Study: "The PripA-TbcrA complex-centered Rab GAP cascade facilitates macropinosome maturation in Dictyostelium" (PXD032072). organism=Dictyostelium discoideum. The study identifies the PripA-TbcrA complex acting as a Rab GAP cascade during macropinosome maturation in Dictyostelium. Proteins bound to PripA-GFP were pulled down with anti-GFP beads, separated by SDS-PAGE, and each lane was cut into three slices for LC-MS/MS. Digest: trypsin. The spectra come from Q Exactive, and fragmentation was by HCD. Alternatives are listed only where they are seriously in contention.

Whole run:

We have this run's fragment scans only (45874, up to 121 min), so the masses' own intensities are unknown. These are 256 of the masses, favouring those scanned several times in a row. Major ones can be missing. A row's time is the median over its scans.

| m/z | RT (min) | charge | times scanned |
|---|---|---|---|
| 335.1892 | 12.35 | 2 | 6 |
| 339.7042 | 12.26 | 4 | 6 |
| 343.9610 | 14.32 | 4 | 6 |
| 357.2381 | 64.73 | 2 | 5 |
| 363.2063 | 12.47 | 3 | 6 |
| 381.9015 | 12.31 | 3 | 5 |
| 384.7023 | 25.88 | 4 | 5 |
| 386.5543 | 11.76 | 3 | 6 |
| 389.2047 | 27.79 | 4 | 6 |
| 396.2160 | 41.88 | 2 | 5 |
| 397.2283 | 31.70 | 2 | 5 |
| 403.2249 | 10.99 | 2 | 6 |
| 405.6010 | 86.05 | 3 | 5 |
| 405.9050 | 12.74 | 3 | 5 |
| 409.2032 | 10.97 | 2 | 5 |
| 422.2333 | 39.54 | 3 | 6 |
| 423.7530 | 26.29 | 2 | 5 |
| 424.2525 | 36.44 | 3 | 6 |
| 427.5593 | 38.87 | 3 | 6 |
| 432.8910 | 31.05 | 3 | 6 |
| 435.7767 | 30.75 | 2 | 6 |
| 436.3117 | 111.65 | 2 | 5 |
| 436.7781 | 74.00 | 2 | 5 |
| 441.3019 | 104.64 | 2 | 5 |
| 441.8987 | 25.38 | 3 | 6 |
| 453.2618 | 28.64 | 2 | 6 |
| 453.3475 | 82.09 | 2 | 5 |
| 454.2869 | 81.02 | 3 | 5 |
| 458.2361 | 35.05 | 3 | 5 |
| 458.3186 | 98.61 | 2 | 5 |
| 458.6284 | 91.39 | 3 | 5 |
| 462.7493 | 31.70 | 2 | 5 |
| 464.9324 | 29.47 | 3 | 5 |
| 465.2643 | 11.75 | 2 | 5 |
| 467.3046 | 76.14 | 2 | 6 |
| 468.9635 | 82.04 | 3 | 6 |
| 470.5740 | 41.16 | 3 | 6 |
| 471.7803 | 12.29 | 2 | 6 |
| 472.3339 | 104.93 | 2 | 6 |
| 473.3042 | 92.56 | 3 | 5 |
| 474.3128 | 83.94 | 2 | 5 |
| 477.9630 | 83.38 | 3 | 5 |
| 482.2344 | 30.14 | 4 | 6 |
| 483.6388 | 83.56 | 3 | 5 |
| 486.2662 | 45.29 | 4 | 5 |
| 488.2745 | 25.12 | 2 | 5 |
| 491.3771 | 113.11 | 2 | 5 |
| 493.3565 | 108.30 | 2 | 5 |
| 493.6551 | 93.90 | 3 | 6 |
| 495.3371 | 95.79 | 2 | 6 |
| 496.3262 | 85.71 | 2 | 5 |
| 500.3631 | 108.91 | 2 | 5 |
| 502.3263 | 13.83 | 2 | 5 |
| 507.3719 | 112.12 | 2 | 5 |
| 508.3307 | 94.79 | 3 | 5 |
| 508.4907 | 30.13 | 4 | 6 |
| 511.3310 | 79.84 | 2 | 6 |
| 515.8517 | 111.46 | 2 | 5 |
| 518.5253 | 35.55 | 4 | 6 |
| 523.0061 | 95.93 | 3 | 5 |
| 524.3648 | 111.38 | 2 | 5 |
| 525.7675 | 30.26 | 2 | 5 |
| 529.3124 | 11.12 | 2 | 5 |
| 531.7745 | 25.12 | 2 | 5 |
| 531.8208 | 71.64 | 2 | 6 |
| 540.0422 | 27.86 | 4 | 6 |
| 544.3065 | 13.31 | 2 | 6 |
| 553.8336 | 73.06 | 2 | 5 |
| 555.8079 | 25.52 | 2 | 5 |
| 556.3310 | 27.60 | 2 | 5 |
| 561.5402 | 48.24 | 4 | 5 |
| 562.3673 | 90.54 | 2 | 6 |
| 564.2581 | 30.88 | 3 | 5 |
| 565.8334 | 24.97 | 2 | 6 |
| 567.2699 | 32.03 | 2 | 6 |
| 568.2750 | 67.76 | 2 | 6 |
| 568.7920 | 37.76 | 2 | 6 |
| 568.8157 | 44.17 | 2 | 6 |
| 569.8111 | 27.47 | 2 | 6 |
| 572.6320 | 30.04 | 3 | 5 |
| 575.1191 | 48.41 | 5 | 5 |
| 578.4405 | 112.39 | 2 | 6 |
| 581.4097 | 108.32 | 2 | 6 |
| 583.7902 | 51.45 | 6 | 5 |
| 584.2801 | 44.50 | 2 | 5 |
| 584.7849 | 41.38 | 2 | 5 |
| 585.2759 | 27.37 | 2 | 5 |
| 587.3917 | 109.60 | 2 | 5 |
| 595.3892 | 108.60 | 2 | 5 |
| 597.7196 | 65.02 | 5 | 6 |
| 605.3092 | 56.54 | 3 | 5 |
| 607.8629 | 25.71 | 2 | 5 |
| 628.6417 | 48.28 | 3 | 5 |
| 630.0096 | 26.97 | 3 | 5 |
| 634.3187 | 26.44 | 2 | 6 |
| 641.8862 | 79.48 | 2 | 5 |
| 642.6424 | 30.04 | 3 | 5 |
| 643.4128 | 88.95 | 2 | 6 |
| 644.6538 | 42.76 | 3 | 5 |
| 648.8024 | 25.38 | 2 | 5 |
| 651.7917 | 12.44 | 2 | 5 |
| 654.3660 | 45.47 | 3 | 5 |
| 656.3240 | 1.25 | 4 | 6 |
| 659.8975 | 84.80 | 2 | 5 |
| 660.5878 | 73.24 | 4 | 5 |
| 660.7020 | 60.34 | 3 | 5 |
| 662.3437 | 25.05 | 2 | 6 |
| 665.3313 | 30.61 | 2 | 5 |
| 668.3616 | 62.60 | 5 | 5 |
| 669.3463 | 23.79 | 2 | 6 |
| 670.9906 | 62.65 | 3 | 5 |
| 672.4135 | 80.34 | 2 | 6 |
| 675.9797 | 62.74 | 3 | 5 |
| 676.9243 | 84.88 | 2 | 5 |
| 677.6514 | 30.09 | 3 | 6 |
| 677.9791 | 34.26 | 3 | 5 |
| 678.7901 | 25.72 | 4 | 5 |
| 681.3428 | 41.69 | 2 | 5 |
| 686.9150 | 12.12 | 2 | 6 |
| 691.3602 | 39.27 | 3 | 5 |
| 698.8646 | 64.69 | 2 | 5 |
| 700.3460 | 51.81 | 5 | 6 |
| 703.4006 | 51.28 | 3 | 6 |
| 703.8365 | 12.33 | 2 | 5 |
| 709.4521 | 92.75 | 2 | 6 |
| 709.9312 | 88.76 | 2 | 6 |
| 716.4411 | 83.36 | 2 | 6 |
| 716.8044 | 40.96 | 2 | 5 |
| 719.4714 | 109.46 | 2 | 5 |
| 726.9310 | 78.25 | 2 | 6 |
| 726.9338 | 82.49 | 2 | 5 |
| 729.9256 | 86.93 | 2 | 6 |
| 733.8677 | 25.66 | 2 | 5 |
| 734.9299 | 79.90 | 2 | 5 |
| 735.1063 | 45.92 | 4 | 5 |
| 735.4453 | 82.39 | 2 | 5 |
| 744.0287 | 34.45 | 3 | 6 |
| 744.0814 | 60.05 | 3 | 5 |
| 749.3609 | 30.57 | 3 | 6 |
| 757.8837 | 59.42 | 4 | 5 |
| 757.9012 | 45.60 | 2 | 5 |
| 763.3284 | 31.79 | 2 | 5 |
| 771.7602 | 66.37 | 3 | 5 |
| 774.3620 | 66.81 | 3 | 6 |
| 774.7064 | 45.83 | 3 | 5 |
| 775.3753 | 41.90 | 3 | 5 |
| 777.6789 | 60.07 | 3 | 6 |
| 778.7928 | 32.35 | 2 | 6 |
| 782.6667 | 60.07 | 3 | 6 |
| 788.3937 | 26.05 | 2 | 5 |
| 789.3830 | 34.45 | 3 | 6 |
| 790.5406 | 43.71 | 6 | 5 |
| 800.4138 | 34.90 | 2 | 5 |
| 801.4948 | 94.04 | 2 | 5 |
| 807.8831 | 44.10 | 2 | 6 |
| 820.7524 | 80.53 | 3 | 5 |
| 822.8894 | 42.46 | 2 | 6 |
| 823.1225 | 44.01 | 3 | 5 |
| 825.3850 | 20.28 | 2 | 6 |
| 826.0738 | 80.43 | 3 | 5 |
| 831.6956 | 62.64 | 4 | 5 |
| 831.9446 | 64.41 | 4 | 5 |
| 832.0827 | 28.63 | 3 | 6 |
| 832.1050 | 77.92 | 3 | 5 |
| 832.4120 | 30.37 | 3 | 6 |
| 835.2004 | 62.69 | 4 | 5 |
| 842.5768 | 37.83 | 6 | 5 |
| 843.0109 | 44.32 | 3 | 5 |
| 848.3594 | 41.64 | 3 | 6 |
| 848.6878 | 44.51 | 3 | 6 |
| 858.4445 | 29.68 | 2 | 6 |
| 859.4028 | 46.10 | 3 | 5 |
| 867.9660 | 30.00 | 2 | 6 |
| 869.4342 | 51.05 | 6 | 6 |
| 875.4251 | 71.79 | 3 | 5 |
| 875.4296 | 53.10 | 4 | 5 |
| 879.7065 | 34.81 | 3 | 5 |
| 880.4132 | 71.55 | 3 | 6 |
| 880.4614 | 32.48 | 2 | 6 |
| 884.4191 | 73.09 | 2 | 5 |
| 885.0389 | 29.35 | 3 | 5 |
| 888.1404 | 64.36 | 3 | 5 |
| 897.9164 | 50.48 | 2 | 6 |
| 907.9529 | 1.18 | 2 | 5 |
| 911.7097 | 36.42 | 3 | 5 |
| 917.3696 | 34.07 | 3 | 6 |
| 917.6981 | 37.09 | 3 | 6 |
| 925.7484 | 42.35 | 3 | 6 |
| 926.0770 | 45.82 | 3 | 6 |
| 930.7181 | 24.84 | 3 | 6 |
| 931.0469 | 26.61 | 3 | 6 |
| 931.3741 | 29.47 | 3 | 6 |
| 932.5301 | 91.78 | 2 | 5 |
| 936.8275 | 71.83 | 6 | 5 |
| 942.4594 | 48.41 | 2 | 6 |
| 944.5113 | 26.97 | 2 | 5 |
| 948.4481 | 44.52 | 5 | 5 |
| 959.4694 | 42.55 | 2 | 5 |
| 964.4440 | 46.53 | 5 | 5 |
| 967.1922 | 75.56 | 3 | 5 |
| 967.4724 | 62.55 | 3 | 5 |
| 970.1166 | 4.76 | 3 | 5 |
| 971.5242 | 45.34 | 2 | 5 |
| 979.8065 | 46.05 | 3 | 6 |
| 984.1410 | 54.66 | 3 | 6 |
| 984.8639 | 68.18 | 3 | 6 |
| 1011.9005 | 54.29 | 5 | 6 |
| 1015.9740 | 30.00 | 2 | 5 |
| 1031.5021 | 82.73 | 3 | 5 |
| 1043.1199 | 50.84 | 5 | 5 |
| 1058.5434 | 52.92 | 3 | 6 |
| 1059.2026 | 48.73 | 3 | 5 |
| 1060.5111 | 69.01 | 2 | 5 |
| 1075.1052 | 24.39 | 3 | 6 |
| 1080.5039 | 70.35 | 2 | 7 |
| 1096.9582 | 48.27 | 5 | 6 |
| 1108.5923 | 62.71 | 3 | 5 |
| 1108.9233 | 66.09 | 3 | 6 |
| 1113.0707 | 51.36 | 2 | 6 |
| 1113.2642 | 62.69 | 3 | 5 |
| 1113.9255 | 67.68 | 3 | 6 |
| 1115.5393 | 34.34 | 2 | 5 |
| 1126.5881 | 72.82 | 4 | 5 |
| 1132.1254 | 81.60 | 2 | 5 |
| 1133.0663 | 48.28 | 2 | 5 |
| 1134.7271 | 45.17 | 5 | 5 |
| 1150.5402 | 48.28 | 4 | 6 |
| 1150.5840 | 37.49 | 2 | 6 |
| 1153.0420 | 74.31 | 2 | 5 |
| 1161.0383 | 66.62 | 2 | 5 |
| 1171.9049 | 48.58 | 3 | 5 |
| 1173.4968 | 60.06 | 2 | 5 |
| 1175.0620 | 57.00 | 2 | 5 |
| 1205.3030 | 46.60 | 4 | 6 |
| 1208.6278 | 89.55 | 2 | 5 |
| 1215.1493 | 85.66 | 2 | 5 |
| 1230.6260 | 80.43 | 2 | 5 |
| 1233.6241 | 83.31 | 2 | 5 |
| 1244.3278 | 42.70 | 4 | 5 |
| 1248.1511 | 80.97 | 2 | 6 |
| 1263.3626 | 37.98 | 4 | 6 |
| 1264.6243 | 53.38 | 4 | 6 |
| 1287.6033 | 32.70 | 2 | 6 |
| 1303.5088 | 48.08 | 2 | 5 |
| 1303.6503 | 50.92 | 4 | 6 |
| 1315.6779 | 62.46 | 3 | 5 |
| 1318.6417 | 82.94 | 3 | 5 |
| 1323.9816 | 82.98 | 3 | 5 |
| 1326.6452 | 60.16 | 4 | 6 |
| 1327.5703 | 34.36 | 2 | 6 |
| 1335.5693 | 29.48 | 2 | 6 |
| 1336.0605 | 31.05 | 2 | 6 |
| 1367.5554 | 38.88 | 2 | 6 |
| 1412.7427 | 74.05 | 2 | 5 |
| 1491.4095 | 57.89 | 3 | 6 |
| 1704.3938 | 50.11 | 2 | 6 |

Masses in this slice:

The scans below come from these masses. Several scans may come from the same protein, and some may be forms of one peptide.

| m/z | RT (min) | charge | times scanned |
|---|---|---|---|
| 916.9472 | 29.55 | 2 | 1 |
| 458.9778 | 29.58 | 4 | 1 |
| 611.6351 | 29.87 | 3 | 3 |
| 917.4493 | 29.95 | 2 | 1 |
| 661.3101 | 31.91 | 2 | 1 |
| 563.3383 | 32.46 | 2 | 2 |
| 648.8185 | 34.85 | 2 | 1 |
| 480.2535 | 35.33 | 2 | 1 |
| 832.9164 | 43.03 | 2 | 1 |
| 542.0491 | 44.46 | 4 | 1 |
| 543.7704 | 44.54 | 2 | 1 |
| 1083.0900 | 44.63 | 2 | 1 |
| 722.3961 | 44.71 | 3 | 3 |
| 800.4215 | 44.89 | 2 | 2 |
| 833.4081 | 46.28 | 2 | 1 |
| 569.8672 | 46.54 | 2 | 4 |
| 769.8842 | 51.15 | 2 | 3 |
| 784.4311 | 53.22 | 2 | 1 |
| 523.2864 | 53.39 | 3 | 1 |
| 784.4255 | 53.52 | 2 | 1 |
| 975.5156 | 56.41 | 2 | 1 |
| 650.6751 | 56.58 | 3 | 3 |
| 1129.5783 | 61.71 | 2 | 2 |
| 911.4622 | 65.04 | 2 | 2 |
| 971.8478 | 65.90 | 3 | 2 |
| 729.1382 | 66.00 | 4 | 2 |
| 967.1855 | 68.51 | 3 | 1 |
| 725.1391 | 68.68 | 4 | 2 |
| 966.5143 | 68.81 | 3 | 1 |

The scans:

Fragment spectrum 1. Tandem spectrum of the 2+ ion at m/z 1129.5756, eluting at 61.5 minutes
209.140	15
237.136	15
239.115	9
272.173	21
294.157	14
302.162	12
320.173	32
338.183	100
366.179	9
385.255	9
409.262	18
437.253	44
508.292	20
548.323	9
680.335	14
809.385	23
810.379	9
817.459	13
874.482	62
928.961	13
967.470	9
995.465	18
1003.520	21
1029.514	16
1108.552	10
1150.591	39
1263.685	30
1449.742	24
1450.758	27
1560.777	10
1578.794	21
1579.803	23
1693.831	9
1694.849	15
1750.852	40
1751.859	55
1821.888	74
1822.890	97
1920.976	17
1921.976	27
Peak labels:
272.17	y2 +PR
385.26	y3 +L
548.32	y4 +Y
817.46	y7 +PAT
874.48	y8 +G
1003.52	y9 +E
1150.59	y10 +F
1263.69	y11 +L
1449.74	y12 +W
1578.79	y13 +E
1693.83	y14 +D
1750.85	y15 +G
1821.89	y16 +A
1920.98	y17 +V
1029.51	y18(2+) +H
338.18	b3 +VTH
437.25	b4 +V
508.29	b5 +A
680.34	b7 +GD
809.39	b8 +E
995.47	b9 +W
1108.55	b10 +L
1560.78	y13-H2O
320.17	b3-H2O
967.47	a9
209.14	internal-HV-CO
237.14	internal-HV
239.12	internal-TH
1450.76	y12 M+1
1579.80	y13 M+1
1751.86	y15 M+1
1822.89	y16 M+1
1921.98	y17 M+1
Candidates, best first:
1) VTHVAGDEWLFEGPATYLPR, confident, 99%
From: Major vault protein alpha (mvpA, P34118)

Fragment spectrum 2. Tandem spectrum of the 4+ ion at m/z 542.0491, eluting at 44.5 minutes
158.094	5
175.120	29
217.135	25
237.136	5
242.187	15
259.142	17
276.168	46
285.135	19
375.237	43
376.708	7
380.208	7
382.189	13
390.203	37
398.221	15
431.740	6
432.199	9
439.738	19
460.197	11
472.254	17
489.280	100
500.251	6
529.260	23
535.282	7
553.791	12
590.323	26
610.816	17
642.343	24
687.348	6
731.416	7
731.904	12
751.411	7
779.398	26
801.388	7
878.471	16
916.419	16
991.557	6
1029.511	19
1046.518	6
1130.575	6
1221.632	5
Peak labels:
175.12	y1 +R
276.17	y2 +T
375.24	y3 +V
489.28	y4 +N
590.32	y5 +T
1046.52	y9
242.19	b2 +IK
158.09	y1-NH3
259.14	y2-NH3
472.25	y4-NH3
687.35	y6-NH3
801.39	y7-NH3
916.42	y8-NH3
237.14	internal-HV
285.14	internal-FH
382.19	internal-PFH
398.22	internal-HFI
529.26	internal-PFHF
535.28	internal-HFIH
642.34	internal-PFHFI
779.40	internal-PFHFIH
Candidates, best first:
1) IKPFHFIHVLDNNTNVTR, fairly confident, 90%
From: Major vault protein alpha (mvpA, P34118)

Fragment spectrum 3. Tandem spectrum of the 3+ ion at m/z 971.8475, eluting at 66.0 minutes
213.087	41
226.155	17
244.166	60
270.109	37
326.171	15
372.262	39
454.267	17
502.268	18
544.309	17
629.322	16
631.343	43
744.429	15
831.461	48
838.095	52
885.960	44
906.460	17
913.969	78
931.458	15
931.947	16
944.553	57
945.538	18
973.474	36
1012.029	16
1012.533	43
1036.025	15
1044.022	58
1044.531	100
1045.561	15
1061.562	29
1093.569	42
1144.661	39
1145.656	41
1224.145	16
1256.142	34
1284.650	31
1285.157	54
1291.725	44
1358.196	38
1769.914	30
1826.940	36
Peak labels:
244.17	y2 +PK
372.26	y3 +K
544.31	y5 +GD
631.34	y6 +S
744.43	y7 +L
831.46	y8 +S
944.55	y9 +L
1144.66	y11 +TV
1291.73	y12 +F
1769.91	y16
1826.94	y17 +G
913.97	y17(2+)
1044.02	y19(2+) +M(ox)L
1093.57	y20(2+) +V
1256.14	y23(2+) +PDL
1284.65	y24(2+) +G
1358.20	y25(2+) +F
226.16	y2-H2O
1012.03	y19-CH4SO(2+)
1061.56	y20-CH4SO(2+)
1224.15	y23-CH4SO(2+)
213.09	internal-PD
270.11	internal-GPD
326.17	internal-PDL
1044.53	y19(2+) M+1
1145.66	y11 M+1
1285.16	y24(2+) M+1
Candidates, best first:
1) VVFGPDLVM(ox)LGPDEHFTVLSLSGDKPK, confident, 99%
From: Major vault protein alpha (mvpA, P34118)

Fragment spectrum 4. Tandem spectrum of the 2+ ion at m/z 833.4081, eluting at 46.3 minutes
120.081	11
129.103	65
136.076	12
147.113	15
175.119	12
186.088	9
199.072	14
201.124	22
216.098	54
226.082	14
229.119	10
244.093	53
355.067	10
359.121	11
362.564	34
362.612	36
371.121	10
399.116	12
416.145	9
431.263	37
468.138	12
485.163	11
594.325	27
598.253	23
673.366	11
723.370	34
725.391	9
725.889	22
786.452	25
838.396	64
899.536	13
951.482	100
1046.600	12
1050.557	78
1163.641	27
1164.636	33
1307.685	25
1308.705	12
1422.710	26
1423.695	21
Peak labels:
147.11	y1 +K
431.26	y4 +GQV
594.33	y5 +Y
723.37	y6 +E
838.40	y7 +D
951.48	y8 +L
1050.56	y9 +V
1163.64	y10 +L
1307.69	y12 +GS
1422.71	y13 +N(deam)
244.09	b2 +NE
359.12	b3 +N(deam)
416.15	b4 +G
129.10	y1-H2O
226.08	b2-H2O
399.12	b4-NH3
485.16	b5-H2O
598.25	b6-H2O
216.10	a2
186.09	internal-GQ
201.12	internal-SL
229.12	internal-LD
136.08	imm Y
1164.64	y10 M+1
Candidates, best first:
1) NEN(deam)GSLVLDEYGQVK, confident, 99%
From: Major vault protein alpha (mvpA, P34118)

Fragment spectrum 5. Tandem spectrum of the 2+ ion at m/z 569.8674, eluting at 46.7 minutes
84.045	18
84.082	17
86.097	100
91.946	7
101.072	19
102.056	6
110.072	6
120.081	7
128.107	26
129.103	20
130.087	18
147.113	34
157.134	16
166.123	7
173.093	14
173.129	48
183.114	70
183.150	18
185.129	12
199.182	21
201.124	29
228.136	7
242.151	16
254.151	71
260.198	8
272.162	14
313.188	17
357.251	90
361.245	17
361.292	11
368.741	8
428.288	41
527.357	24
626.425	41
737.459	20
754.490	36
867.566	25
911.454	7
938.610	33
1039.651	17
Peak labels:
147.11	y1 +K
260.20	y2 +L
357.25	y3 +P
428.29	y4 +A
527.36	y5 +V
626.43	y6 +V
754.49	y7 +Q
867.57	y8 +L
938.61	y9 +A
1039.65	y10 +T
201.12	b2 +VT
272.16	b3 +A
129.10	y1-H2O
130.09	y1-NH3
737.46	y7-NH3
183.11	b2-H2O
254.15	b3-H2O
173.13	a2
157.13	internal-AL-CO
173.09	internal-TA
185.13	internal-AL
228.14	internal-QV
242.15	internal-LQ
313.19	internal-ALQ
84.05	imm Q-NH3
84.08	imm K-NH3
86.10	imm L/I
101.07	imm Q
Candidates, best first:
1) VTALQVVAPLK, confident, 99%
From: Major vault protein alpha (mvpA, P34118)

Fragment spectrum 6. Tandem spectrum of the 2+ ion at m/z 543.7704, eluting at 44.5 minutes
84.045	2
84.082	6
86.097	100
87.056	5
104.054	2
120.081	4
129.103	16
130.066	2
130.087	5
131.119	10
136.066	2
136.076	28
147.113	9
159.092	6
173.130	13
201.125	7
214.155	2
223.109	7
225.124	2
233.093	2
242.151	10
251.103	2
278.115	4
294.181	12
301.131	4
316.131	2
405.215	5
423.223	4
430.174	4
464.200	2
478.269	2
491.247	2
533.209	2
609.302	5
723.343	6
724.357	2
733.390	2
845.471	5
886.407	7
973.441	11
Peak labels:
147.11	y1 +K
294.18	y2 +F
423.22	y3 +E
609.30	y4 +W
723.34	y5 +N
886.41	y6 +Y
973.44	y7 +S
201.13	b2 +LS
129.10	y1-H2O
130.09	y1-NH3
405.22	y3-H2O
173.13	a2
223.11	internal-SY-CO
233.09	internal-SY-H2O
251.10	internal-SY
278.12	internal-YN
301.13	internal-NW
316.13	internal-WE
430.17	internal-NWE
84.05	imm E-H2O
84.08	imm K-NH3
86.10	imm L/I
87.06	imm N
120.08	imm F
136.08	imm Y
159.09	imm W
Candidates, best first:
1) LSYNWEFK, confident, 99%
From: Major vault protein alpha (mvpA, P34118)

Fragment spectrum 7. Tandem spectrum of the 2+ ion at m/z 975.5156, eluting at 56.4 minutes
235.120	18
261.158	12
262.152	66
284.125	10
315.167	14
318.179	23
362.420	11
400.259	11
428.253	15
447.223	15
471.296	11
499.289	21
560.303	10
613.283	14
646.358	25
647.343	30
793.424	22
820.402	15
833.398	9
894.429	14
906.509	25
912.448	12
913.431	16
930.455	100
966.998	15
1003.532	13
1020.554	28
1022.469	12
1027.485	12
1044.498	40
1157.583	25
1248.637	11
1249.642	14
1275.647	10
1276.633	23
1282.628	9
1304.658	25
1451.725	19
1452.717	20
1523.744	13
Peak labels:
261.16	y2 +NK
318.18	y3 +G
447.22	y4 +E
560.30	y5 +L
647.34	y6 +S
833.40	y8 +GE
930.46	y9 +P
1044.50	y10 +N
1157.58	y11 +L
1304.66	y12 +F
1451.73	y13 +F
315.17	b3 +KGE
428.25	b4 +L
499.29	b5 +A
646.36	b6 +F
793.42	b7 +F
906.51	b8 +L
1020.55	b9 +N
912.45	y9-H2O
913.43	y9-NH3
1027.49	y10-NH3
1003.53	b9-NH3
400.26	a4
471.30	a5
967.00	precursor-NH3(2+)
284.13	internal-PGE
613.28	internal-PGESLE
1452.72	y13 M+1
Candidates, best first:
1) KGELAFFLNPGESLEGNK, fairly confident, 90%
From: Major vault protein alpha (mvpA, P34118)

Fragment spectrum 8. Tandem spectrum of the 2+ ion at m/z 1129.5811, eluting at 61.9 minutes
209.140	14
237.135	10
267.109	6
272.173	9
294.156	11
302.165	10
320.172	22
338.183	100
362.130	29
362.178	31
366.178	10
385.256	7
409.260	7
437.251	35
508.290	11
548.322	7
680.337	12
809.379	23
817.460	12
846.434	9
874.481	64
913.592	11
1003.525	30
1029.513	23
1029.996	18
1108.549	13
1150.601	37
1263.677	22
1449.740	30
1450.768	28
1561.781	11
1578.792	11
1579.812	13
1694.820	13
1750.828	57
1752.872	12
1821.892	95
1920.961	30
The same precursor as scan 1 and at about the same time. Shared peaks include that scan's y10, y11, y12, y13, y15, y16, y17 and y18(2+).
Peak labels:
272.17	y2 +PR
385.26	y3 +L
548.32	y4 +Y
817.46	y7 +PAT
874.48	y8 +G
1003.53	y9 +E
1150.60	y10 +F
1263.68	y11 +L
1449.74	y12 +W
1578.79	y13 +E
1750.83	y15 +GD
1821.89	y16 +A
1920.96	y17 +V
1029.51	y18(2+) +H
338.18	b3 +VTH
437.25	b4 +V
508.29	b5 +A
680.34	b7 +GD
809.38	b8 +E
1108.55	b10 +WL
1561.78	y13-NH3
320.17	b3-H2O
409.26	a4
209.14	internal-HV-CO
237.14	internal-HV
Candidates, best first:
1) VTHVAGDEWLFEGPATYLPR, confident, 99%
From: Major vault protein alpha (mvpA, P34118)

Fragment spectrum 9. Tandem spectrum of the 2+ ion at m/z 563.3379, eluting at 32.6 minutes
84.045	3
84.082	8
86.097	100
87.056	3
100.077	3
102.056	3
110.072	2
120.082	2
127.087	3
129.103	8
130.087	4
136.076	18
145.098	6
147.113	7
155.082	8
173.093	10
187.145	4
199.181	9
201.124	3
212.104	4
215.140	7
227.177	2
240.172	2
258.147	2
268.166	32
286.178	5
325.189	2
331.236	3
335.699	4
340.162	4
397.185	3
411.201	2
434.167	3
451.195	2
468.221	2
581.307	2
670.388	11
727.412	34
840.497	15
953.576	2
Peak labels:
147.11	y1 +K
331.24	y3 +AL
670.39	y6 +PNQ
335.70	y6(2+)
727.41	y7 +G
840.50	y8 +I
953.58	y9 +I
173.09	b2 +AT
286.18	b3 +I
129.10	y1-H2O
130.09	y1-NH3
155.08	b2-H2O
268.17	b3-H2O
145.10	a2
187.15	internal-TI-CO
199.18	internal-II-CO
212.10	internal-PN
215.14	internal-TI
227.18	internal-II
340.16	internal-PNQ
397.19	internal-GPNQ
411.20	internal-PNQA
84.05	imm Q-NH3
84.08	imm K-NH3
86.10	imm L/I
87.06	imm N
Candidates, best first:
1) ATIIGPNQALK, confident, 99%
From: Major vault protein alpha (mvpA, P34118)

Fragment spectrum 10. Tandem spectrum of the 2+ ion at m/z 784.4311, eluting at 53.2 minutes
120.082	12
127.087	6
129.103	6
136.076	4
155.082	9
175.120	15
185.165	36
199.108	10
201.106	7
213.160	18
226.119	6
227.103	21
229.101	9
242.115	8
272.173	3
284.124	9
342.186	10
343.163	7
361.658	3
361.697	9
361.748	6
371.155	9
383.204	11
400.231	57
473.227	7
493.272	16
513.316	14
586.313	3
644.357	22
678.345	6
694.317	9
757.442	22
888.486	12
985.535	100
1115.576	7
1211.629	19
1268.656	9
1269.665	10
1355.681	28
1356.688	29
Peak labels:
175.12	y1 +R
400.23	y3 +PQ
513.32	y4 +I
644.36	y5 +M
757.44	y6 +I
888.49	y7 +M
985.54	y8 +P
493.27	y8(2+)
1211.63	y10 +PE
1268.66	y11 +G
1355.68	y12 +S
678.35	y12(2+)
213.16	b2 +LV
383.20	y3-NH3
185.17	a2
127.09	internal-GP-CO
155.08	internal-GP
199.11	internal-PE-CO
201.11	internal-PM-CO
226.12	internal-PQ
227.10	internal-PE
229.10	internal-PM
242.12	internal-SGP
284.12	internal-GPE
342.19	internal-PMI
371.16	internal-SGPE
473.23	internal-PMIM
586.31	internal-PMIMI
1269.67	y11 M+1
1356.69	y12 M+1
Candidates, best first:
1) LVSGPEPMIMIPQR, confident, 99%
From: Major vault protein alpha (mvpA, P34118)

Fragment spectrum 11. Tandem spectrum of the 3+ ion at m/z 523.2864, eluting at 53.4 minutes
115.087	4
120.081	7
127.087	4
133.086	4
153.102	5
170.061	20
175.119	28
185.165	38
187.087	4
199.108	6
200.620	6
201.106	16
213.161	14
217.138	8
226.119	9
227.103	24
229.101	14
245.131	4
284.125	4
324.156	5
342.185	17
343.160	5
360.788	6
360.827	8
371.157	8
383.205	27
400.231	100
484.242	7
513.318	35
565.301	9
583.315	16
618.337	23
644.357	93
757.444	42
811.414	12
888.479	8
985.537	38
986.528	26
Same neutral mass as scan 10, in a different charge state and at about the same time. Shared peaks include scan 10's b2, y1, y3, y4, y5, y6, y7 and y8.
Peak labels:
175.12	y1 +R
400.23	y3 +PQ
200.62	y3(2+)
513.32	y4 +I
644.36	y5 +M
757.44	y6 +I
888.48	y7 +M
985.54	y8 +P
213.16	b2 +LV
583.32	b6
811.41	b8 +PM
383.21	y3-NH3
565.30	b6-H2O
185.17	a2
199.11	internal-PE-CO
201.11	internal-PM-CO
217.14	internal-MI-CO
226.12	internal-PQ
227.10	internal-PE
229.10	internal-PM
245.13	internal-MI
284.13	internal-GPE
324.16	internal-PEP
342.19	internal-PMI
371.16	internal-SGPE
Candidates, best first:
1) LVSGPEPMIMIPQR, confident, 99%
From: Major vault protein alpha (mvpA, P34118)

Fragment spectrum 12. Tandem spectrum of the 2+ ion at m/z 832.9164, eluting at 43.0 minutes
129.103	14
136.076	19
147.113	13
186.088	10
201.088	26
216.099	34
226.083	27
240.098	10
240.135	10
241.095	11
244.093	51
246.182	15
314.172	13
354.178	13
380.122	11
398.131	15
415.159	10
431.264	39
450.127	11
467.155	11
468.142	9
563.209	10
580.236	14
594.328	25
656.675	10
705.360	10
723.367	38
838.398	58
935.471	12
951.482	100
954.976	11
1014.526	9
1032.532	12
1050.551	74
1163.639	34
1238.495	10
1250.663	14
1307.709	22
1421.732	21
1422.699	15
Relative to scan 4, this peptide measures about 0.98 Da lighter. Recurring here: that scan's y1, y4, y5, y6, y7, y8, y9 and y10. Moved by the same mass: that scan's b4 to 415.16, y13 to 1421.73.
Peak labels:
147.11	y1 +K
246.18	y2 +V
431.26	y4 +GQ
594.33	y5 +Y
723.37	y6 +E
838.40	y7 +D
951.48	y8 +L
1050.55	y9 +V
1163.64	y10 +L
1250.66	y11 +S
1421.73	y13 +NG
244.09	b2 +NE
415.16	b4 +NG
129.10	y1-H2O
705.36	y6-H2O
1032.53	y9-H2O
226.08	b2-H2O
398.13	b4-NH3
216.10	a2
186.09	internal-GQ
136.08	imm Y
Candidates, best first:
1) NENGSLVLDEYGQVK, confident, 99%
From: Major vault protein alpha (mvpA, P34118)

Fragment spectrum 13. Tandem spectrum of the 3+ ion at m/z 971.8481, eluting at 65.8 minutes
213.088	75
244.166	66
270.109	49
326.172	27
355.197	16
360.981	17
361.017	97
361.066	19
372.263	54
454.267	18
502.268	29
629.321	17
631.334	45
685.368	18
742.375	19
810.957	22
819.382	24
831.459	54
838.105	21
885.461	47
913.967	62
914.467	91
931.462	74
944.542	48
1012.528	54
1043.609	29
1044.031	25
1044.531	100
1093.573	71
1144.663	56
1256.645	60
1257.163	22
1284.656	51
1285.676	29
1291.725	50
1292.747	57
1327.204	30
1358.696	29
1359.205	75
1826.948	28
The same precursor as scan 3 and at about the same time. Recurring here: scan 3's y9, y11, y12, y17, y17(2+), y19(2+), y20(2+) and y24(2+).
Peak labels:
244.17	y2 +PK
372.26	y3 +K
631.33	y6 +SGD
831.46	y8 +SL
944.54	y9 +L
1043.61	y10 +V
1144.66	y11 +T
1291.73	y12 +F
885.46	y16(2+)
1826.95	y17 +G
913.97	y17(2+)
1044.03	y19(2+) +M(ox)L
1093.57	y20(2+) +V
1284.66	y24(2+)
270.11	internal-GPD
326.17	internal-PDL
914.47	y17(2+) M+1
Candidates, best first:
1) VVFGPDLVM(ox)LGPDEHFTVLSLSGDKPK, confident, 99%
From: Major vault protein alpha (mvpA, P34118)

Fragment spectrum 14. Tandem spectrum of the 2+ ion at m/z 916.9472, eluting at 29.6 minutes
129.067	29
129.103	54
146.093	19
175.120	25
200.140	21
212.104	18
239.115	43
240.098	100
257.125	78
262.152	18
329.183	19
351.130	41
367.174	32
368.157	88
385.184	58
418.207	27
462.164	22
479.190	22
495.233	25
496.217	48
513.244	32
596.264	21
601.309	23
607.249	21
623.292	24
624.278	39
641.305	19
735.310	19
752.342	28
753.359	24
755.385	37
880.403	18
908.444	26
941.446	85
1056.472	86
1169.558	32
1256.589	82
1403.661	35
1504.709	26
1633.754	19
Peak labels:
175.12	y1 +R
418.21	y4 +AGD
755.39	y7 +SHL
941.45	y9 +GE
1056.47	y10 +D
1169.56	y11 +I
1256.59	y12 +S
1403.66	y13 +F
1504.71	y14 +T
1633.75	y15 +E
200.14	b2 +AK
329.18	b3 +E
Candidates, best first:
1) AKETFSIDGESHLAGDR, confident, 99%
From: Major vault protein alpha (mvpA, P34118)

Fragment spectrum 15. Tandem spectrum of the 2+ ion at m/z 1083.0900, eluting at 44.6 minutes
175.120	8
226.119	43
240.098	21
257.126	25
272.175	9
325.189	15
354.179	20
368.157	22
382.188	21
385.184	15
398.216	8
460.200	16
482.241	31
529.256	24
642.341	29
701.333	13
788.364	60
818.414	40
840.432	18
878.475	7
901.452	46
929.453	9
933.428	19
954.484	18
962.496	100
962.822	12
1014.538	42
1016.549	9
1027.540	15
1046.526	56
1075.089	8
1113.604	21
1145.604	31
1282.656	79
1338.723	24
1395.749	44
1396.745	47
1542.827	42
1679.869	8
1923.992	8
Peak labels:
175.12	y1 +R
818.41	y7
1046.53	y9 +LD
1145.60	y10 +V
1282.66	y11 +H
1395.75	y12 +I
1542.83	y13 +F
1679.87	y14 +H
840.43	y14(2+)
1923.99	y16 +PF
962.50	y16(2+)
382.19	internal-PFH
529.26	internal-PFHF
642.34	internal-PFHFI
1396.75	y12 M+1
Candidates, best first:
1) IKPFHFIHVLDNNTNVTR, confident, 99%
From: Major vault protein alpha (mvpA, P34118)

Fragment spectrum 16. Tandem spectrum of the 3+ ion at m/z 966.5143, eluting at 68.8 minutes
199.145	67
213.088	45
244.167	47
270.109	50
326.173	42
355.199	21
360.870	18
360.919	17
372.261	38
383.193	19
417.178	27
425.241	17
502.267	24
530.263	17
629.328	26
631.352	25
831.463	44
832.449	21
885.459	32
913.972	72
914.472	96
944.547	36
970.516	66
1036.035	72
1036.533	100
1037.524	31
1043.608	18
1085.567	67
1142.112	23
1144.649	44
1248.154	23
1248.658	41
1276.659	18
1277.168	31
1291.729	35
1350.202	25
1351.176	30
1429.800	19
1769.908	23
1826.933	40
Relative to scan 3, this peptide measures about 16.00 Da lighter. Shared peaks include scan 3's y3, y8, y9, y11, y12, y16, y17 and y17(2+). Shifted by that mass, divided by the ion's charge: that scan's y19(2+) to 1036.04, y20(2+) to 1085.57, y23(2+) to 1248.15, y24(2+) to 1276.66, y25(2+) to 1350.20.
Peak labels:
244.17	y2 +PK
372.26	y3 +K
831.46	y8
944.55	y9 +L
1043.61	y10 +V
1144.65	y11 +T
1291.73	y12 +F
1769.91	y16
885.46	y16(2+)
1826.93	y17 +G
913.97	y17(2+)
970.52	y18(2+) +L
1036.04	y19(2+) +M
1085.57	y20(2+) +V
1142.11	y21(2+) +L
1248.15	y23(2+) +PD
1276.66	y24(2+) +G
1350.20	y25(2+) +F
199.15	b2 +VV
213.09	internal-PD
270.11	internal-GPD
326.17	internal-PDL
383.19	internal-GPDL
417.18	internal-FGPD
425.24	internal-PDLV
914.47	y17(2+) M+1
1036.53	y19(2+) M+1
1248.66	y23(2+) M+1
1277.17	y24(2+) M+1
Candidates, best first:
1) VVFGPDLVMLGPDEHFTVLSLSGDKPK, confident, 99%
From: Major vault protein alpha (mvpA, P34118)

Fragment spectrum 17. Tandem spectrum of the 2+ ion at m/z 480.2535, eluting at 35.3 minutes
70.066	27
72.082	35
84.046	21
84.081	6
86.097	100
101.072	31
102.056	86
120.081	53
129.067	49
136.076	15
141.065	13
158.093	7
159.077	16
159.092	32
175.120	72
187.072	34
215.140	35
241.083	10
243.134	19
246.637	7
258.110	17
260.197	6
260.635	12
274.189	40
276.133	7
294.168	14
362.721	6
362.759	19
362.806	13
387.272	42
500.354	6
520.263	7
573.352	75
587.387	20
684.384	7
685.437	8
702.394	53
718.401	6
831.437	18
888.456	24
Peak labels:
175.12	y1 +R
274.19	y2 +V
387.27	y3 +L
573.35	y4 +W
702.39	y5 +E
831.44	y6 +E
888.46	y7 +G
129.07	b2 +AG
258.11	b3 +E
158.09	y1-NH3
684.38	y5-H2O
101.07	a2
159.08	internal-GE-CO
187.07	internal-GE
72.08	imm V
84.05	imm E-H2O
86.10	imm L/I
102.06	imm E
159.09	imm W
Candidates, best first:
1) AGEEWLVR, confident, 99%
From: Major vault protein alpha (mvpA, P34118)

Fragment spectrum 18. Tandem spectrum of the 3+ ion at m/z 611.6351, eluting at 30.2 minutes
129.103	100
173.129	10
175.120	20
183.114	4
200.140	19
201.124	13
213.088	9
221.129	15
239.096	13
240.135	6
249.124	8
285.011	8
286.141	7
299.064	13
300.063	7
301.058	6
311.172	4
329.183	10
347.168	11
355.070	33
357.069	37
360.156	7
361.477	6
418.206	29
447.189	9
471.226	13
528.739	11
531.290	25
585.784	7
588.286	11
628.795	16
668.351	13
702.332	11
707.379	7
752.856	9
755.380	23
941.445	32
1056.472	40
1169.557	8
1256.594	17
Same neutral mass as scan 14, in a different charge state. The peaks in common include that scan's b3, y1, y4, y7, y9, y10, y11 and y12.
Peak labels:
175.12	y1 +R
347.17	y3 +GD
418.21	y4 +A
531.29	y5 +L
668.35	y6 +H
755.38	y7 +S
941.45	y9 +GE
471.23	y9(2+)
1056.47	y10 +D
528.74	y10(2+)
1169.56	y11 +I
1256.59	y12 +S
628.80	y12(2+)
702.33	y13(2+) +F
752.86	y14(2+) +T
200.14	b2 +AK
329.18	b3 +E
183.11	b2-NH3
311.17	b3-H2O
173.13	internal-SI-CO
201.12	internal-SI
221.13	internal-TF-CO
249.12	internal-TF
286.14	internal-IDG
Candidates, best first:
1) AKETFSIDGESHLAGDR, confident, 99%
From: Major vault protein alpha (mvpA, P34118)

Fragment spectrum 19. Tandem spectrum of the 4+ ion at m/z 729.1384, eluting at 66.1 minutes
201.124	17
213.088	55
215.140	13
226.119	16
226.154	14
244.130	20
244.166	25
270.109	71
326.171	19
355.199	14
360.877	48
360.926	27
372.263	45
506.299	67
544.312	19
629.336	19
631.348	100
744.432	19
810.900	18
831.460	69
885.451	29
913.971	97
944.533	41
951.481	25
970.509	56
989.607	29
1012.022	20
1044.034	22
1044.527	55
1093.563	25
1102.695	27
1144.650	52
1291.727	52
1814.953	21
The same neutral mass as scan 13, in a different charge state and at about the same time. Recurring here: scan 13's y8, y9, y11, y12, y16(2+), y17(2+), y19(2+) and y20(2+).
Peak labels:
244.17	y2 +PK
372.26	y3 +K
544.31	y5 +GD
631.35	y6 +S
744.43	y7 +L
831.46	y8 +S
944.53	y9 +L
1144.65	y11 +TV
1291.73	y12 +F
885.45	y16(2+)
913.97	y17(2+) +G
970.51	y18(2+) +L
1044.03	y19(2+) +M(ox)
1093.56	y20(2+) +V
226.15	y2-H2O
201.12	internal-TV
213.09	internal-PD
244.13	internal-DK
270.11	internal-GPD
326.17	internal-PDL
Candidates, best first:
1) VVFGPDLVM(ox)LGPDEHFTVLSLSGDKPK, confident, 99%
From: Major vault protein alpha (mvpA, P34118)

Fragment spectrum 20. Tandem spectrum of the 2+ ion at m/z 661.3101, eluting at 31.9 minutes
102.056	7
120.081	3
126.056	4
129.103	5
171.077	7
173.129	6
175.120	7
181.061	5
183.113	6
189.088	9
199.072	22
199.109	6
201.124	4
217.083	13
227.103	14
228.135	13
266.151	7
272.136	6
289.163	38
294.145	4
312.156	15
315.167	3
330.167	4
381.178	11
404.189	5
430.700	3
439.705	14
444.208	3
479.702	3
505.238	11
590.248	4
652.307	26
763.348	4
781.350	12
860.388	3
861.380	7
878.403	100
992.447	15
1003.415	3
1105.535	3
Peak labels:
175.12	y1 +R
289.16	y2 +N
404.19	y3 +D
505.24	y4 +T
652.31	y5 +F
781.35	y6 +E
878.40	y7 +P
439.71	y7(2+)
992.45	y8 +N
1105.54	y9 +L
217.08	b2 +ES
330.17	b3 +L
444.21	b4 +N
272.14	y2-NH3
860.39	y7-H2O
861.38	y7-NH3
430.70	y7-H2O(2+)
199.07	b2-H2O
312.16	b3-H2O
102.06	a1
189.09	a2
173.13	internal-SL-CO
183.11	internal-SL-H2O
199.11	internal-PE-CO
201.12	internal-SL
227.10	internal-PE
228.14	internal-LN
315.17	internal-SLN
590.25	internal-PEFTD
120.08	imm F
Candidates, best first:
1) ESLNPEFTDNR, confident, 99%
From: Major vault protein alpha (mvpA, P34118)

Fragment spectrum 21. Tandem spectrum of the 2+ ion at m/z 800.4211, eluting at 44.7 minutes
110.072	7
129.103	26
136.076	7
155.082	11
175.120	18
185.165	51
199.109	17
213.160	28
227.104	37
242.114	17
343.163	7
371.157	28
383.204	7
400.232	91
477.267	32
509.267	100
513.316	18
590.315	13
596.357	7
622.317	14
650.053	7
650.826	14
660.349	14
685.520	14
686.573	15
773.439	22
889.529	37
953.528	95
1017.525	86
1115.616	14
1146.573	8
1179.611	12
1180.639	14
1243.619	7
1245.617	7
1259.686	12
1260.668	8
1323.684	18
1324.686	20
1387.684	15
Against scan 10, this peptide measures about 31.98 Da heavier. Recurring here: scan 10's b2, y1, y3 and y4. Shifted by that mass, divided by the ion's charge: scan 10's y8 to 1017.53, y8(2+) to 509.27, y10 to 1243.62, y12 to 1387.68.
Peak labels:
175.12	y1 +R
400.23	y3 +PQ
513.32	y4 +I
660.35	y5 +M(ox)
773.44	y6 +I
1017.53	y8 +PM(ox)
509.27	y8(2+)
1146.57	y9 +E
1243.62	y10 +P
622.32	y10(2+)
650.83	y11(2+) +G
1387.68	y12 +S
213.16	b2 +LV
383.20	y3-NH3
596.36	y5-CH4SO
953.53	y8-CH4SO
477.27	y8-CH4SO(2+)
590.32	y10-CH4SO(2+)
1323.68	y12-CH4SO
185.17	a2
155.08	internal-GP
199.11	internal-PE-CO
227.10	internal-PE
242.11	internal-SGP
371.16	internal-SGPE
1324.69	y12-CH4SO M+1
Candidates, best first:
1) LVSGPEPM(ox)IM(ox)IPQR, confident, 99%
From: Major vault protein alpha (mvpA, P34118)

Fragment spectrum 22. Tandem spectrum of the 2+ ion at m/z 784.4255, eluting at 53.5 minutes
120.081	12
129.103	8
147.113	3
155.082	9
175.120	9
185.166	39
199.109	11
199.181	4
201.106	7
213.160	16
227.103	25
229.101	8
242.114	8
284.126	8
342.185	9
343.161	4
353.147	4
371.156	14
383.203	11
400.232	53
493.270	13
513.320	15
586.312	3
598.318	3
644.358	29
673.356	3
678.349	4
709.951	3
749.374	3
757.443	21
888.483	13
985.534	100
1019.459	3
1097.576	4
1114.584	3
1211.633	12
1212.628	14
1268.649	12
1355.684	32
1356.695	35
The same neutral mass as scan 11, in a different charge state and at about the same time. The peaks in common include that scan's b2, y1, y3, y4, y5, y6, y7 and y8.
Peak labels:
175.12	y1 +R
400.23	y3 +PQ
513.32	y4 +I
644.36	y5 +M
757.44	y6 +I
888.48	y7 +M
985.53	y8 +P
493.27	y8(2+)
1114.58	y9 +E
1211.63	y10 +P
1268.65	y11 +G
1355.68	y12 +S
678.35	y12(2+)
213.16	b2 +LV
383.20	y3-NH3
185.17	a2
155.08	internal-GP
199.11	internal-PE-CO
201.11	internal-PM-CO
227.10	internal-PE
229.10	internal-PM
242.11	internal-SGP
284.13	internal-GPE
342.19	internal-PMI
371.16	internal-SGPE
586.31	internal-PMIMI
1212.63	y10 M+1
1356.70	y12 M+1
Candidates, best first:
1) LVSGPEPMIMIPQR, confident, 99%
From: Major vault protein alpha (mvpA, P34118)

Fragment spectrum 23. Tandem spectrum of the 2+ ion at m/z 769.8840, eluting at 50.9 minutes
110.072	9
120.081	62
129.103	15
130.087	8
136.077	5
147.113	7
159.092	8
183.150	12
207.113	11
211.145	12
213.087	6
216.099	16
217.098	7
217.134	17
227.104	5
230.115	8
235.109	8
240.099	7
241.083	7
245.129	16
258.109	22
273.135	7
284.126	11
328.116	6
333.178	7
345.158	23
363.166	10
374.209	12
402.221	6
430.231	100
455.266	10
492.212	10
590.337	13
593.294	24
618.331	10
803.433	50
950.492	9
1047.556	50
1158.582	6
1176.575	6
Peak labels:
147.11	y1 +K
333.18	y3 +GE
430.23	y4 +P
593.29	y5 +Y
803.43	y7 +PL
402.22	y7(2+)
950.49	y8 +F
1047.56	y9 +P
235.11	b2 +FS
363.17	b3 +Q
492.21	b4 +E
129.10	y1-H2O
130.09	y1-NH3
1158.58	y10-H2O
217.10	b2-H2O
345.16	b3-H2O
207.11	a2
183.15	internal-PL-CO
211.15	internal-PL
216.10	internal-SQ
217.13	internal-PF-CO
227.10	internal-EP
230.12	internal-QE-CO
240.10	internal-QE-H2O
245.13	internal-PF
258.11	internal-QE
284.13	internal-PGE
374.21	internal-PLY
455.27	internal-PFPL
618.33	internal-PFPLY
120.08	imm F
136.08	imm Y
Candidates, best first:
1) FSQEPFPLYPGEK, confident, 99%
From: Major vault protein alpha (mvpA, P34118)

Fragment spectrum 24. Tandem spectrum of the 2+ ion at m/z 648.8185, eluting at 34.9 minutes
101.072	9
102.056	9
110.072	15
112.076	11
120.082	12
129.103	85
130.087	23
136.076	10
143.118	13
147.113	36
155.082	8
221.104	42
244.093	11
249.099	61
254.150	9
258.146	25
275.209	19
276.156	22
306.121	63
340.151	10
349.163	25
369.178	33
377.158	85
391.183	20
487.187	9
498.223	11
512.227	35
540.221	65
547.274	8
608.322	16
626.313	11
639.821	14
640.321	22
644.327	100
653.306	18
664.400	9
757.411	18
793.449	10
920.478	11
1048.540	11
Peak labels:
147.11	y1 +K
276.16	y2 +E
391.18	y3 +D
547.27	y5 +GV
644.33	y6 +P
757.41	y7 +L
920.48	y8 +Y
1048.54	y10 +GA
249.10	b2 +(pyro)-QH
306.12	b3 +G
377.16	b4 +A
540.22	b5 +Y
653.31	b6 +L
129.10	y1-H2O
130.09	y1-NH3
258.15	y2-H2O
626.31	y6-H2O
221.10	a2
349.16	a4
512.23	a5
155.08	internal-PG
254.15	internal-PGV
369.18	internal-PGVD
498.22	internal-PGVDE
101.07	imm Q
102.06	imm E
110.07	imm H
136.08	imm Y
Candidates, best first:
1) (pyro)-QHGAYLPGVDEK, confident, 99%
From: Major vault protein alpha (mvpA, P34118)

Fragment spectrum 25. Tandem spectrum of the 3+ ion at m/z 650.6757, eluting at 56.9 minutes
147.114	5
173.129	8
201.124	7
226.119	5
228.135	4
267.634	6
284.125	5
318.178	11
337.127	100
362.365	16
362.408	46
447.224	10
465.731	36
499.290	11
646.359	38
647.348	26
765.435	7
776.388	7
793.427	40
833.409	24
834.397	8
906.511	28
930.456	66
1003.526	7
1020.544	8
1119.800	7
Same neutral mass as scan 7, at another charge and at about the same time. The peaks in common include scan 7's b6, b7, b8, b9, y3, y4, y8 and y9.
Peak labels:
147.11	y1 +K
318.18	y3 +GN
447.22	y4 +E
776.39	y7 +ESL
833.41	y8 +G
930.46	y9 +P
465.73	y9(2+)
499.29	b5
646.36	b6 +F
793.43	b7 +F
906.51	b8 +L
1020.54	b9 +N
1003.53	b9-NH3
765.44	a7
173.13	internal-SL-CO
201.12	internal-SL
228.14	internal-LN
284.13	internal-PGE
Candidates, best first:
1) KGELAFFLNPGESLEGNK, confident, 99%
From: Major vault protein alpha (mvpA, P34118)

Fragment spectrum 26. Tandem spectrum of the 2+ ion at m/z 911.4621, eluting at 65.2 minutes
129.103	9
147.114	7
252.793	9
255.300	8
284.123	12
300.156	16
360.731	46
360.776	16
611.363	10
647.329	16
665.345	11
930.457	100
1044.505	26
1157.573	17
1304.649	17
Against scan 7, this peptide measures about 128.11 Da lighter. Recurring here: scan 7's y6, y9, y10, y11 and y12.
Peak labels:
147.11	y1 +K
647.33	y6
930.46	y9 +PGE
1044.51	y10 +N
1157.57	y11 +L
1304.65	y12 +F
300.16	b3 +GEL
129.10	y1-H2O
284.12	internal-PGE
Candidates, best first:
1) GELAFFLNPGESLEGNK, fairly confident, 90%
From: Major vault protein alpha (mvpA, P34118)

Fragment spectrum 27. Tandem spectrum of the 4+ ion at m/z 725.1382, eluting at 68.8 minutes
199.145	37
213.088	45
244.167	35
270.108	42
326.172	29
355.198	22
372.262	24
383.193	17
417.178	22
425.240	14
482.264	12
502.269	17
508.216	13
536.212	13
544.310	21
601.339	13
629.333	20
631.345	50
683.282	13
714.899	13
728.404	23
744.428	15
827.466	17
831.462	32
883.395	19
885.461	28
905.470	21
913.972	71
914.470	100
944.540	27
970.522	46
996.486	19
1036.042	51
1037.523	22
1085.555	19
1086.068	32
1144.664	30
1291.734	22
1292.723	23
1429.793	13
Same neutral mass as scan 16, in a different charge state and at about the same time. Shared peaks include that scan's y8, y9, y11, y12, y16(2+), y17(2+), y18(2+) and y19(2+).
Peak labels:
244.17	y2 +PK
372.26	y3 +K
544.31	y5 +GD
631.35	y6 +S
744.43	y7 +L
831.46	y8 +S
944.54	y9 +L
1144.66	y11 +TV
1291.73	y12 +F
714.90	y13(2+) +H
885.46	y16(2+) +PDE
913.97	y17(2+) +G
970.52	y18(2+) +L
1036.04	y19(2+) +M
199.15	b2 +VV
728.40	b7
827.47	b8 +V
213.09	internal-PD
270.11	internal-GPD
326.17	internal-PDL
383.19	internal-GPDL
417.18	internal-FGPD
425.24	internal-PDLV
914.47	y17(2+) M+1
Candidates, best first:
1) VVFGPDLVMLGPDEHFTVLSLSGDKPK, confident, 99%
From: Major vault protein alpha (mvpA, P34118)

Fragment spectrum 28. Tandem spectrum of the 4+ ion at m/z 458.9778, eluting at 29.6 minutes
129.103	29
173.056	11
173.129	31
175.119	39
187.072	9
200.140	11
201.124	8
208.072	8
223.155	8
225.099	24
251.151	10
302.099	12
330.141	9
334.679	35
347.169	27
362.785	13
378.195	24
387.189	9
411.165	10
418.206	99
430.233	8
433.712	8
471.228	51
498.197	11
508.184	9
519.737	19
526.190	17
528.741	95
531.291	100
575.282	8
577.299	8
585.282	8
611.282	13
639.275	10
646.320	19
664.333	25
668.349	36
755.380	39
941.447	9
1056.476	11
Same neutral mass as scan 18, in a different charge state. Recurring here: that scan's y4, y5, y6, y7, y9, y9(2+), y10 and y10(2+).
Peak labels:
175.12	y1 +R
347.17	y3 +GD
418.21	y4 +A
531.29	y5 +L
668.35	y6 +H
334.68	y6(2+)
755.38	y7 +S
378.20	y7(2+)
941.45	y9 +GE
471.23	y9(2+)
1056.48	y10 +D
528.74	y10(2+)
585.28	y11(2+) +I
200.14	b2 +AK
430.23	b4 +ET
577.30	b5 +F
664.33	b6 +S
330.14	y3-NH3
433.71	y8-H2O(2+)
519.74	y10-H2O(2+)
646.32	b6-H2O
173.06	internal-DG
173.13	internal-SI-CO
187.07	internal-GE
201.12	internal-SI
223.16	internal-HL-CO
225.10	internal-SH
251.15	internal-HL
302.10	internal-DGE
411.17	internal-GESH
Candidates, best first:
1) AKETFSIDGESHLAGDR, confident, 99%
From: Major vault protein alpha (mvpA, P34118)

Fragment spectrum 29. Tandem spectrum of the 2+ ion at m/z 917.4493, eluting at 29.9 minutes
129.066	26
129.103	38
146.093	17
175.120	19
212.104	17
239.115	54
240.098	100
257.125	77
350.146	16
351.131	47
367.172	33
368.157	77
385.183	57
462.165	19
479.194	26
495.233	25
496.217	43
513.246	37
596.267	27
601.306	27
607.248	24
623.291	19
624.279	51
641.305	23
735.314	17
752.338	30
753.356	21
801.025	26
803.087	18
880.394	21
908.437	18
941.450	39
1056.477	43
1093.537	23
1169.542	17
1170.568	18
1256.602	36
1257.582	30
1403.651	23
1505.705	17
Peak labels:
175.12	y1 +R
941.45	y9
1056.48	y10 +D
1169.54	y11 +I
1256.60	y12 +S
1403.65	y13 +F
908.44	precursor-NH3(2+)
Candidates, best first:
1) AKETFSIDGESHLAGDR with an M+1 precursor, leaning, 70%
2) KAETFSIDGESHLAGDR with an M+1 precursor, doubtful, 20%
The peaks leave doubt about the order of one residue pair.
From: Major vault protein alpha (mvpA, P34118), if the peptide is right

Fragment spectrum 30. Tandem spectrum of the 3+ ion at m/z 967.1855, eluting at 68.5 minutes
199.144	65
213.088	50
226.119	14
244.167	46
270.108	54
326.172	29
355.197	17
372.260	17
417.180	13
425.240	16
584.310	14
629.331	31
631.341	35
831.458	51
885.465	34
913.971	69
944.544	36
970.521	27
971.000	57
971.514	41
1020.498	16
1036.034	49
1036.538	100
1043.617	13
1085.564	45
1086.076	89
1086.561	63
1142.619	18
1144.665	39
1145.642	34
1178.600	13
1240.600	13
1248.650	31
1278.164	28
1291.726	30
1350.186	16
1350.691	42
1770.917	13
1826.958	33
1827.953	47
Peak labels:
244.17	y2 +PK
372.26	y3 +K
631.34	y6 +SGD
831.46	y8 +SL
944.54	y9 +L
1043.62	y10 +V
1144.67	y11 +T
1291.73	y12 +F
885.47	y16(2+)
1826.96	y17 +G
913.97	y17(2+)
970.52	y18(2+) +L
1036.03	y19(2+) +M
1085.56	y20(2+) +V
1350.19	y25(2+)
199.14	b2 +VV
213.09	internal-PD
270.11	internal-GPD
326.17	internal-PDL
417.18	internal-FGPD
425.24	internal-PDLV
1036.54	y19(2+) M+1
1350.69	y25(2+) M+1
1827.95	y17 M+1
Candidates, best first:
1) VVFGPDLVMLGPDEHFTVLSLSGDKPK with an M+2 precursor, confident, 99%
From: Major vault protein alpha (mvpA, P34118)

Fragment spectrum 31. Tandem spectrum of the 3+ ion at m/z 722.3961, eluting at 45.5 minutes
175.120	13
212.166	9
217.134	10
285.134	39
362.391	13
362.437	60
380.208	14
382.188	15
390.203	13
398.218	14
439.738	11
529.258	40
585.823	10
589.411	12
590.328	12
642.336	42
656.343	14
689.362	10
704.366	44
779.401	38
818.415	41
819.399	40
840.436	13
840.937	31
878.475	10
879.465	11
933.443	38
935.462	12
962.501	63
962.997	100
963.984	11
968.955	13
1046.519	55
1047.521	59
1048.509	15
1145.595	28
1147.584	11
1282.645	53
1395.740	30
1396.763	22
The same neutral mass as scan 2, in a different charge state. Shared peaks include scan 2's y1, y5 and y9.
Peak labels:
175.12	y1 +R
590.33	y5
704.37	y6 +N
818.42	y7 +N
933.44	y8 +D
1046.52	y9 +L
1145.60	y10 +V
1282.65	y11 +H
1395.74	y12 +I
840.44	y14(2+) +HF
962.50	y16(2+) +PF
689.36	y12-H2O(2+)
382.19	internal-PFH
398.22	internal-HFI
529.26	internal-PFHF
779.40	internal-PFHFIH
963.00	y16(2+) M+1
1047.52	y9 M+1
Candidates, best first:
1) IKPFHFIHVLDNNTNVTR, confident, 99%
From: Major vault protein alpha (mvpA, P34118)

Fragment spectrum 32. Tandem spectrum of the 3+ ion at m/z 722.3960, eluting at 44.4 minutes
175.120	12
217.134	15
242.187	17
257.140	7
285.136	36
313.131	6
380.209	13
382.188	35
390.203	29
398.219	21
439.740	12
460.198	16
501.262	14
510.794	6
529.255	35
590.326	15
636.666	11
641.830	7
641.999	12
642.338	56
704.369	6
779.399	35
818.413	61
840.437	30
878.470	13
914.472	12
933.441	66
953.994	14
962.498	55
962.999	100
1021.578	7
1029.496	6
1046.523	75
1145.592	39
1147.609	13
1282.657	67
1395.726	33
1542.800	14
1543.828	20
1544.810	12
The same precursor as scan 31. The peaks in common include that scan's y7, y8, y9, y10, y11, y12, y14(2+) and y16(2+).
Peak labels:
175.12	y1 +R
590.33	y5
704.37	y6 +N
818.41	y7 +N
933.44	y8 +D
1046.52	y9 +L
1145.59	y10 +V
1282.66	y11 +H
641.83	y11(2+)
1395.73	y12 +I
1542.80	y13 +F
840.44	y14(2+) +H
962.50	y16(2+) +PF
642.00	y16(3+)
242.19	b2 +IK
510.79	b8(2+)
1029.50	y9-NH3
257.14	internal-FH-CO
285.14	internal-FH
382.19	internal-PFH
398.22	internal-HFI
529.26	internal-PFHF
642.34	internal-PFHFI
779.40	internal-PFHFIH
963.00	y16(2+) M+1
Candidates, best first:
1) IKPFHFIHVLDNNTNVTR, confident, 99%
From: Major vault protein alpha (mvpA, P34118)

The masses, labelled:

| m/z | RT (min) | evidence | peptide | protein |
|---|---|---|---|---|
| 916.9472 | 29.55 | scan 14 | AKETFSIDGESHLAGDR | mvpA |
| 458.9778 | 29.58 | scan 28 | AKETFSIDGESHLAGDR | mvpA |
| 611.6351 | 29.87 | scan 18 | AKETFSIDGESHLAGDR | mvpA |
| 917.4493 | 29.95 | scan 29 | AKETFSIDGESHLAGDR with an M+1 precursor (uncertain) | mvpA, if the peptide is right |
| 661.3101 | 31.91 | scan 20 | ESLNPEFTDNR | mvpA |
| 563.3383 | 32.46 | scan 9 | ATIIGPNQALK | mvpA |
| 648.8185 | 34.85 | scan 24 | (pyro)-QHGAYLPGVDEK | mvpA |
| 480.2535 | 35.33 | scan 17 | AGEEWLVR | mvpA |
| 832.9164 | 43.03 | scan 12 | NENGSLVLDEYGQVK | mvpA |
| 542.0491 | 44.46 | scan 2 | IKPFHFIHVLDNNTNVTR | mvpA |
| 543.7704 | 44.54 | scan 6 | LSYNWEFK | mvpA |
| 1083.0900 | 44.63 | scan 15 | IKPFHFIHVLDNNTNVTR | mvpA |
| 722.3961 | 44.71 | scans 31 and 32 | IKPFHFIHVLDNNTNVTR | mvpA |
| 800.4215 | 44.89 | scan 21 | LVSGPEPM(ox)IM(ox)IPQR | mvpA |
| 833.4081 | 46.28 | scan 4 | NEN(deam)GSLVLDEYGQVK | mvpA |
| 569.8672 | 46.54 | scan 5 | VTALQVVAPLK | mvpA |
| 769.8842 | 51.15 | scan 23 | FSQEPFPLYPGEK | mvpA |
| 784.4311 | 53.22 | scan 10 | LVSGPEPMIMIPQR | mvpA |
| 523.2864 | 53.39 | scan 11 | LVSGPEPMIMIPQR | mvpA |
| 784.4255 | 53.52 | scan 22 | LVSGPEPMIMIPQR | mvpA |
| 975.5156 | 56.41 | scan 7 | KGELAFFLNPGESLEGNK | mvpA |
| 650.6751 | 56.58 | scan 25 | KGELAFFLNPGESLEGNK | mvpA |
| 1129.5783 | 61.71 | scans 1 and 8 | VTHVAGDEWLFEGPATYLPR | mvpA |
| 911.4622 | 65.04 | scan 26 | GELAFFLNPGESLEGNK | mvpA |
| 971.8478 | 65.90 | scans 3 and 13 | VVFGPDLVM(ox)LGPDEHFTVLSLSGDKPK | mvpA |
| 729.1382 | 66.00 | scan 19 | VVFGPDLVM(ox)LGPDEHFTVLSLSGDKPK | mvpA |
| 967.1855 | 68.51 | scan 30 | VVFGPDLVMLGPDEHFTVLSLSGDKPK with an M+2 precursor | mvpA |
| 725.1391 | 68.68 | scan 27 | VVFGPDLVMLGPDEHFTVLSLSGDKPK | mvpA |
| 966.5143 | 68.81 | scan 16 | VVFGPDLVMLGPDEHFTVLSLSGDKPK | mvpA |

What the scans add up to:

- Scans 1, 2, 3, 4, 5, 6, 7, 8, 9, 10, 11, 12, 13, 14, 15, 16, 17, 18, 19, 20, 21, 22, 23, 24, 25, 26, 27, 28, 30, 31 and 32: 15 peptides of Major vault protein alpha (mvpA, P34118). These scans cover residues 10-27, 43-56, 68-82, 92-104, 109-119, 134-153, 164-174, 191-210, 303-320, 337-353, 427-437, 465-491 and 526-533 of its 843 residues. Scan 29 may belong here too.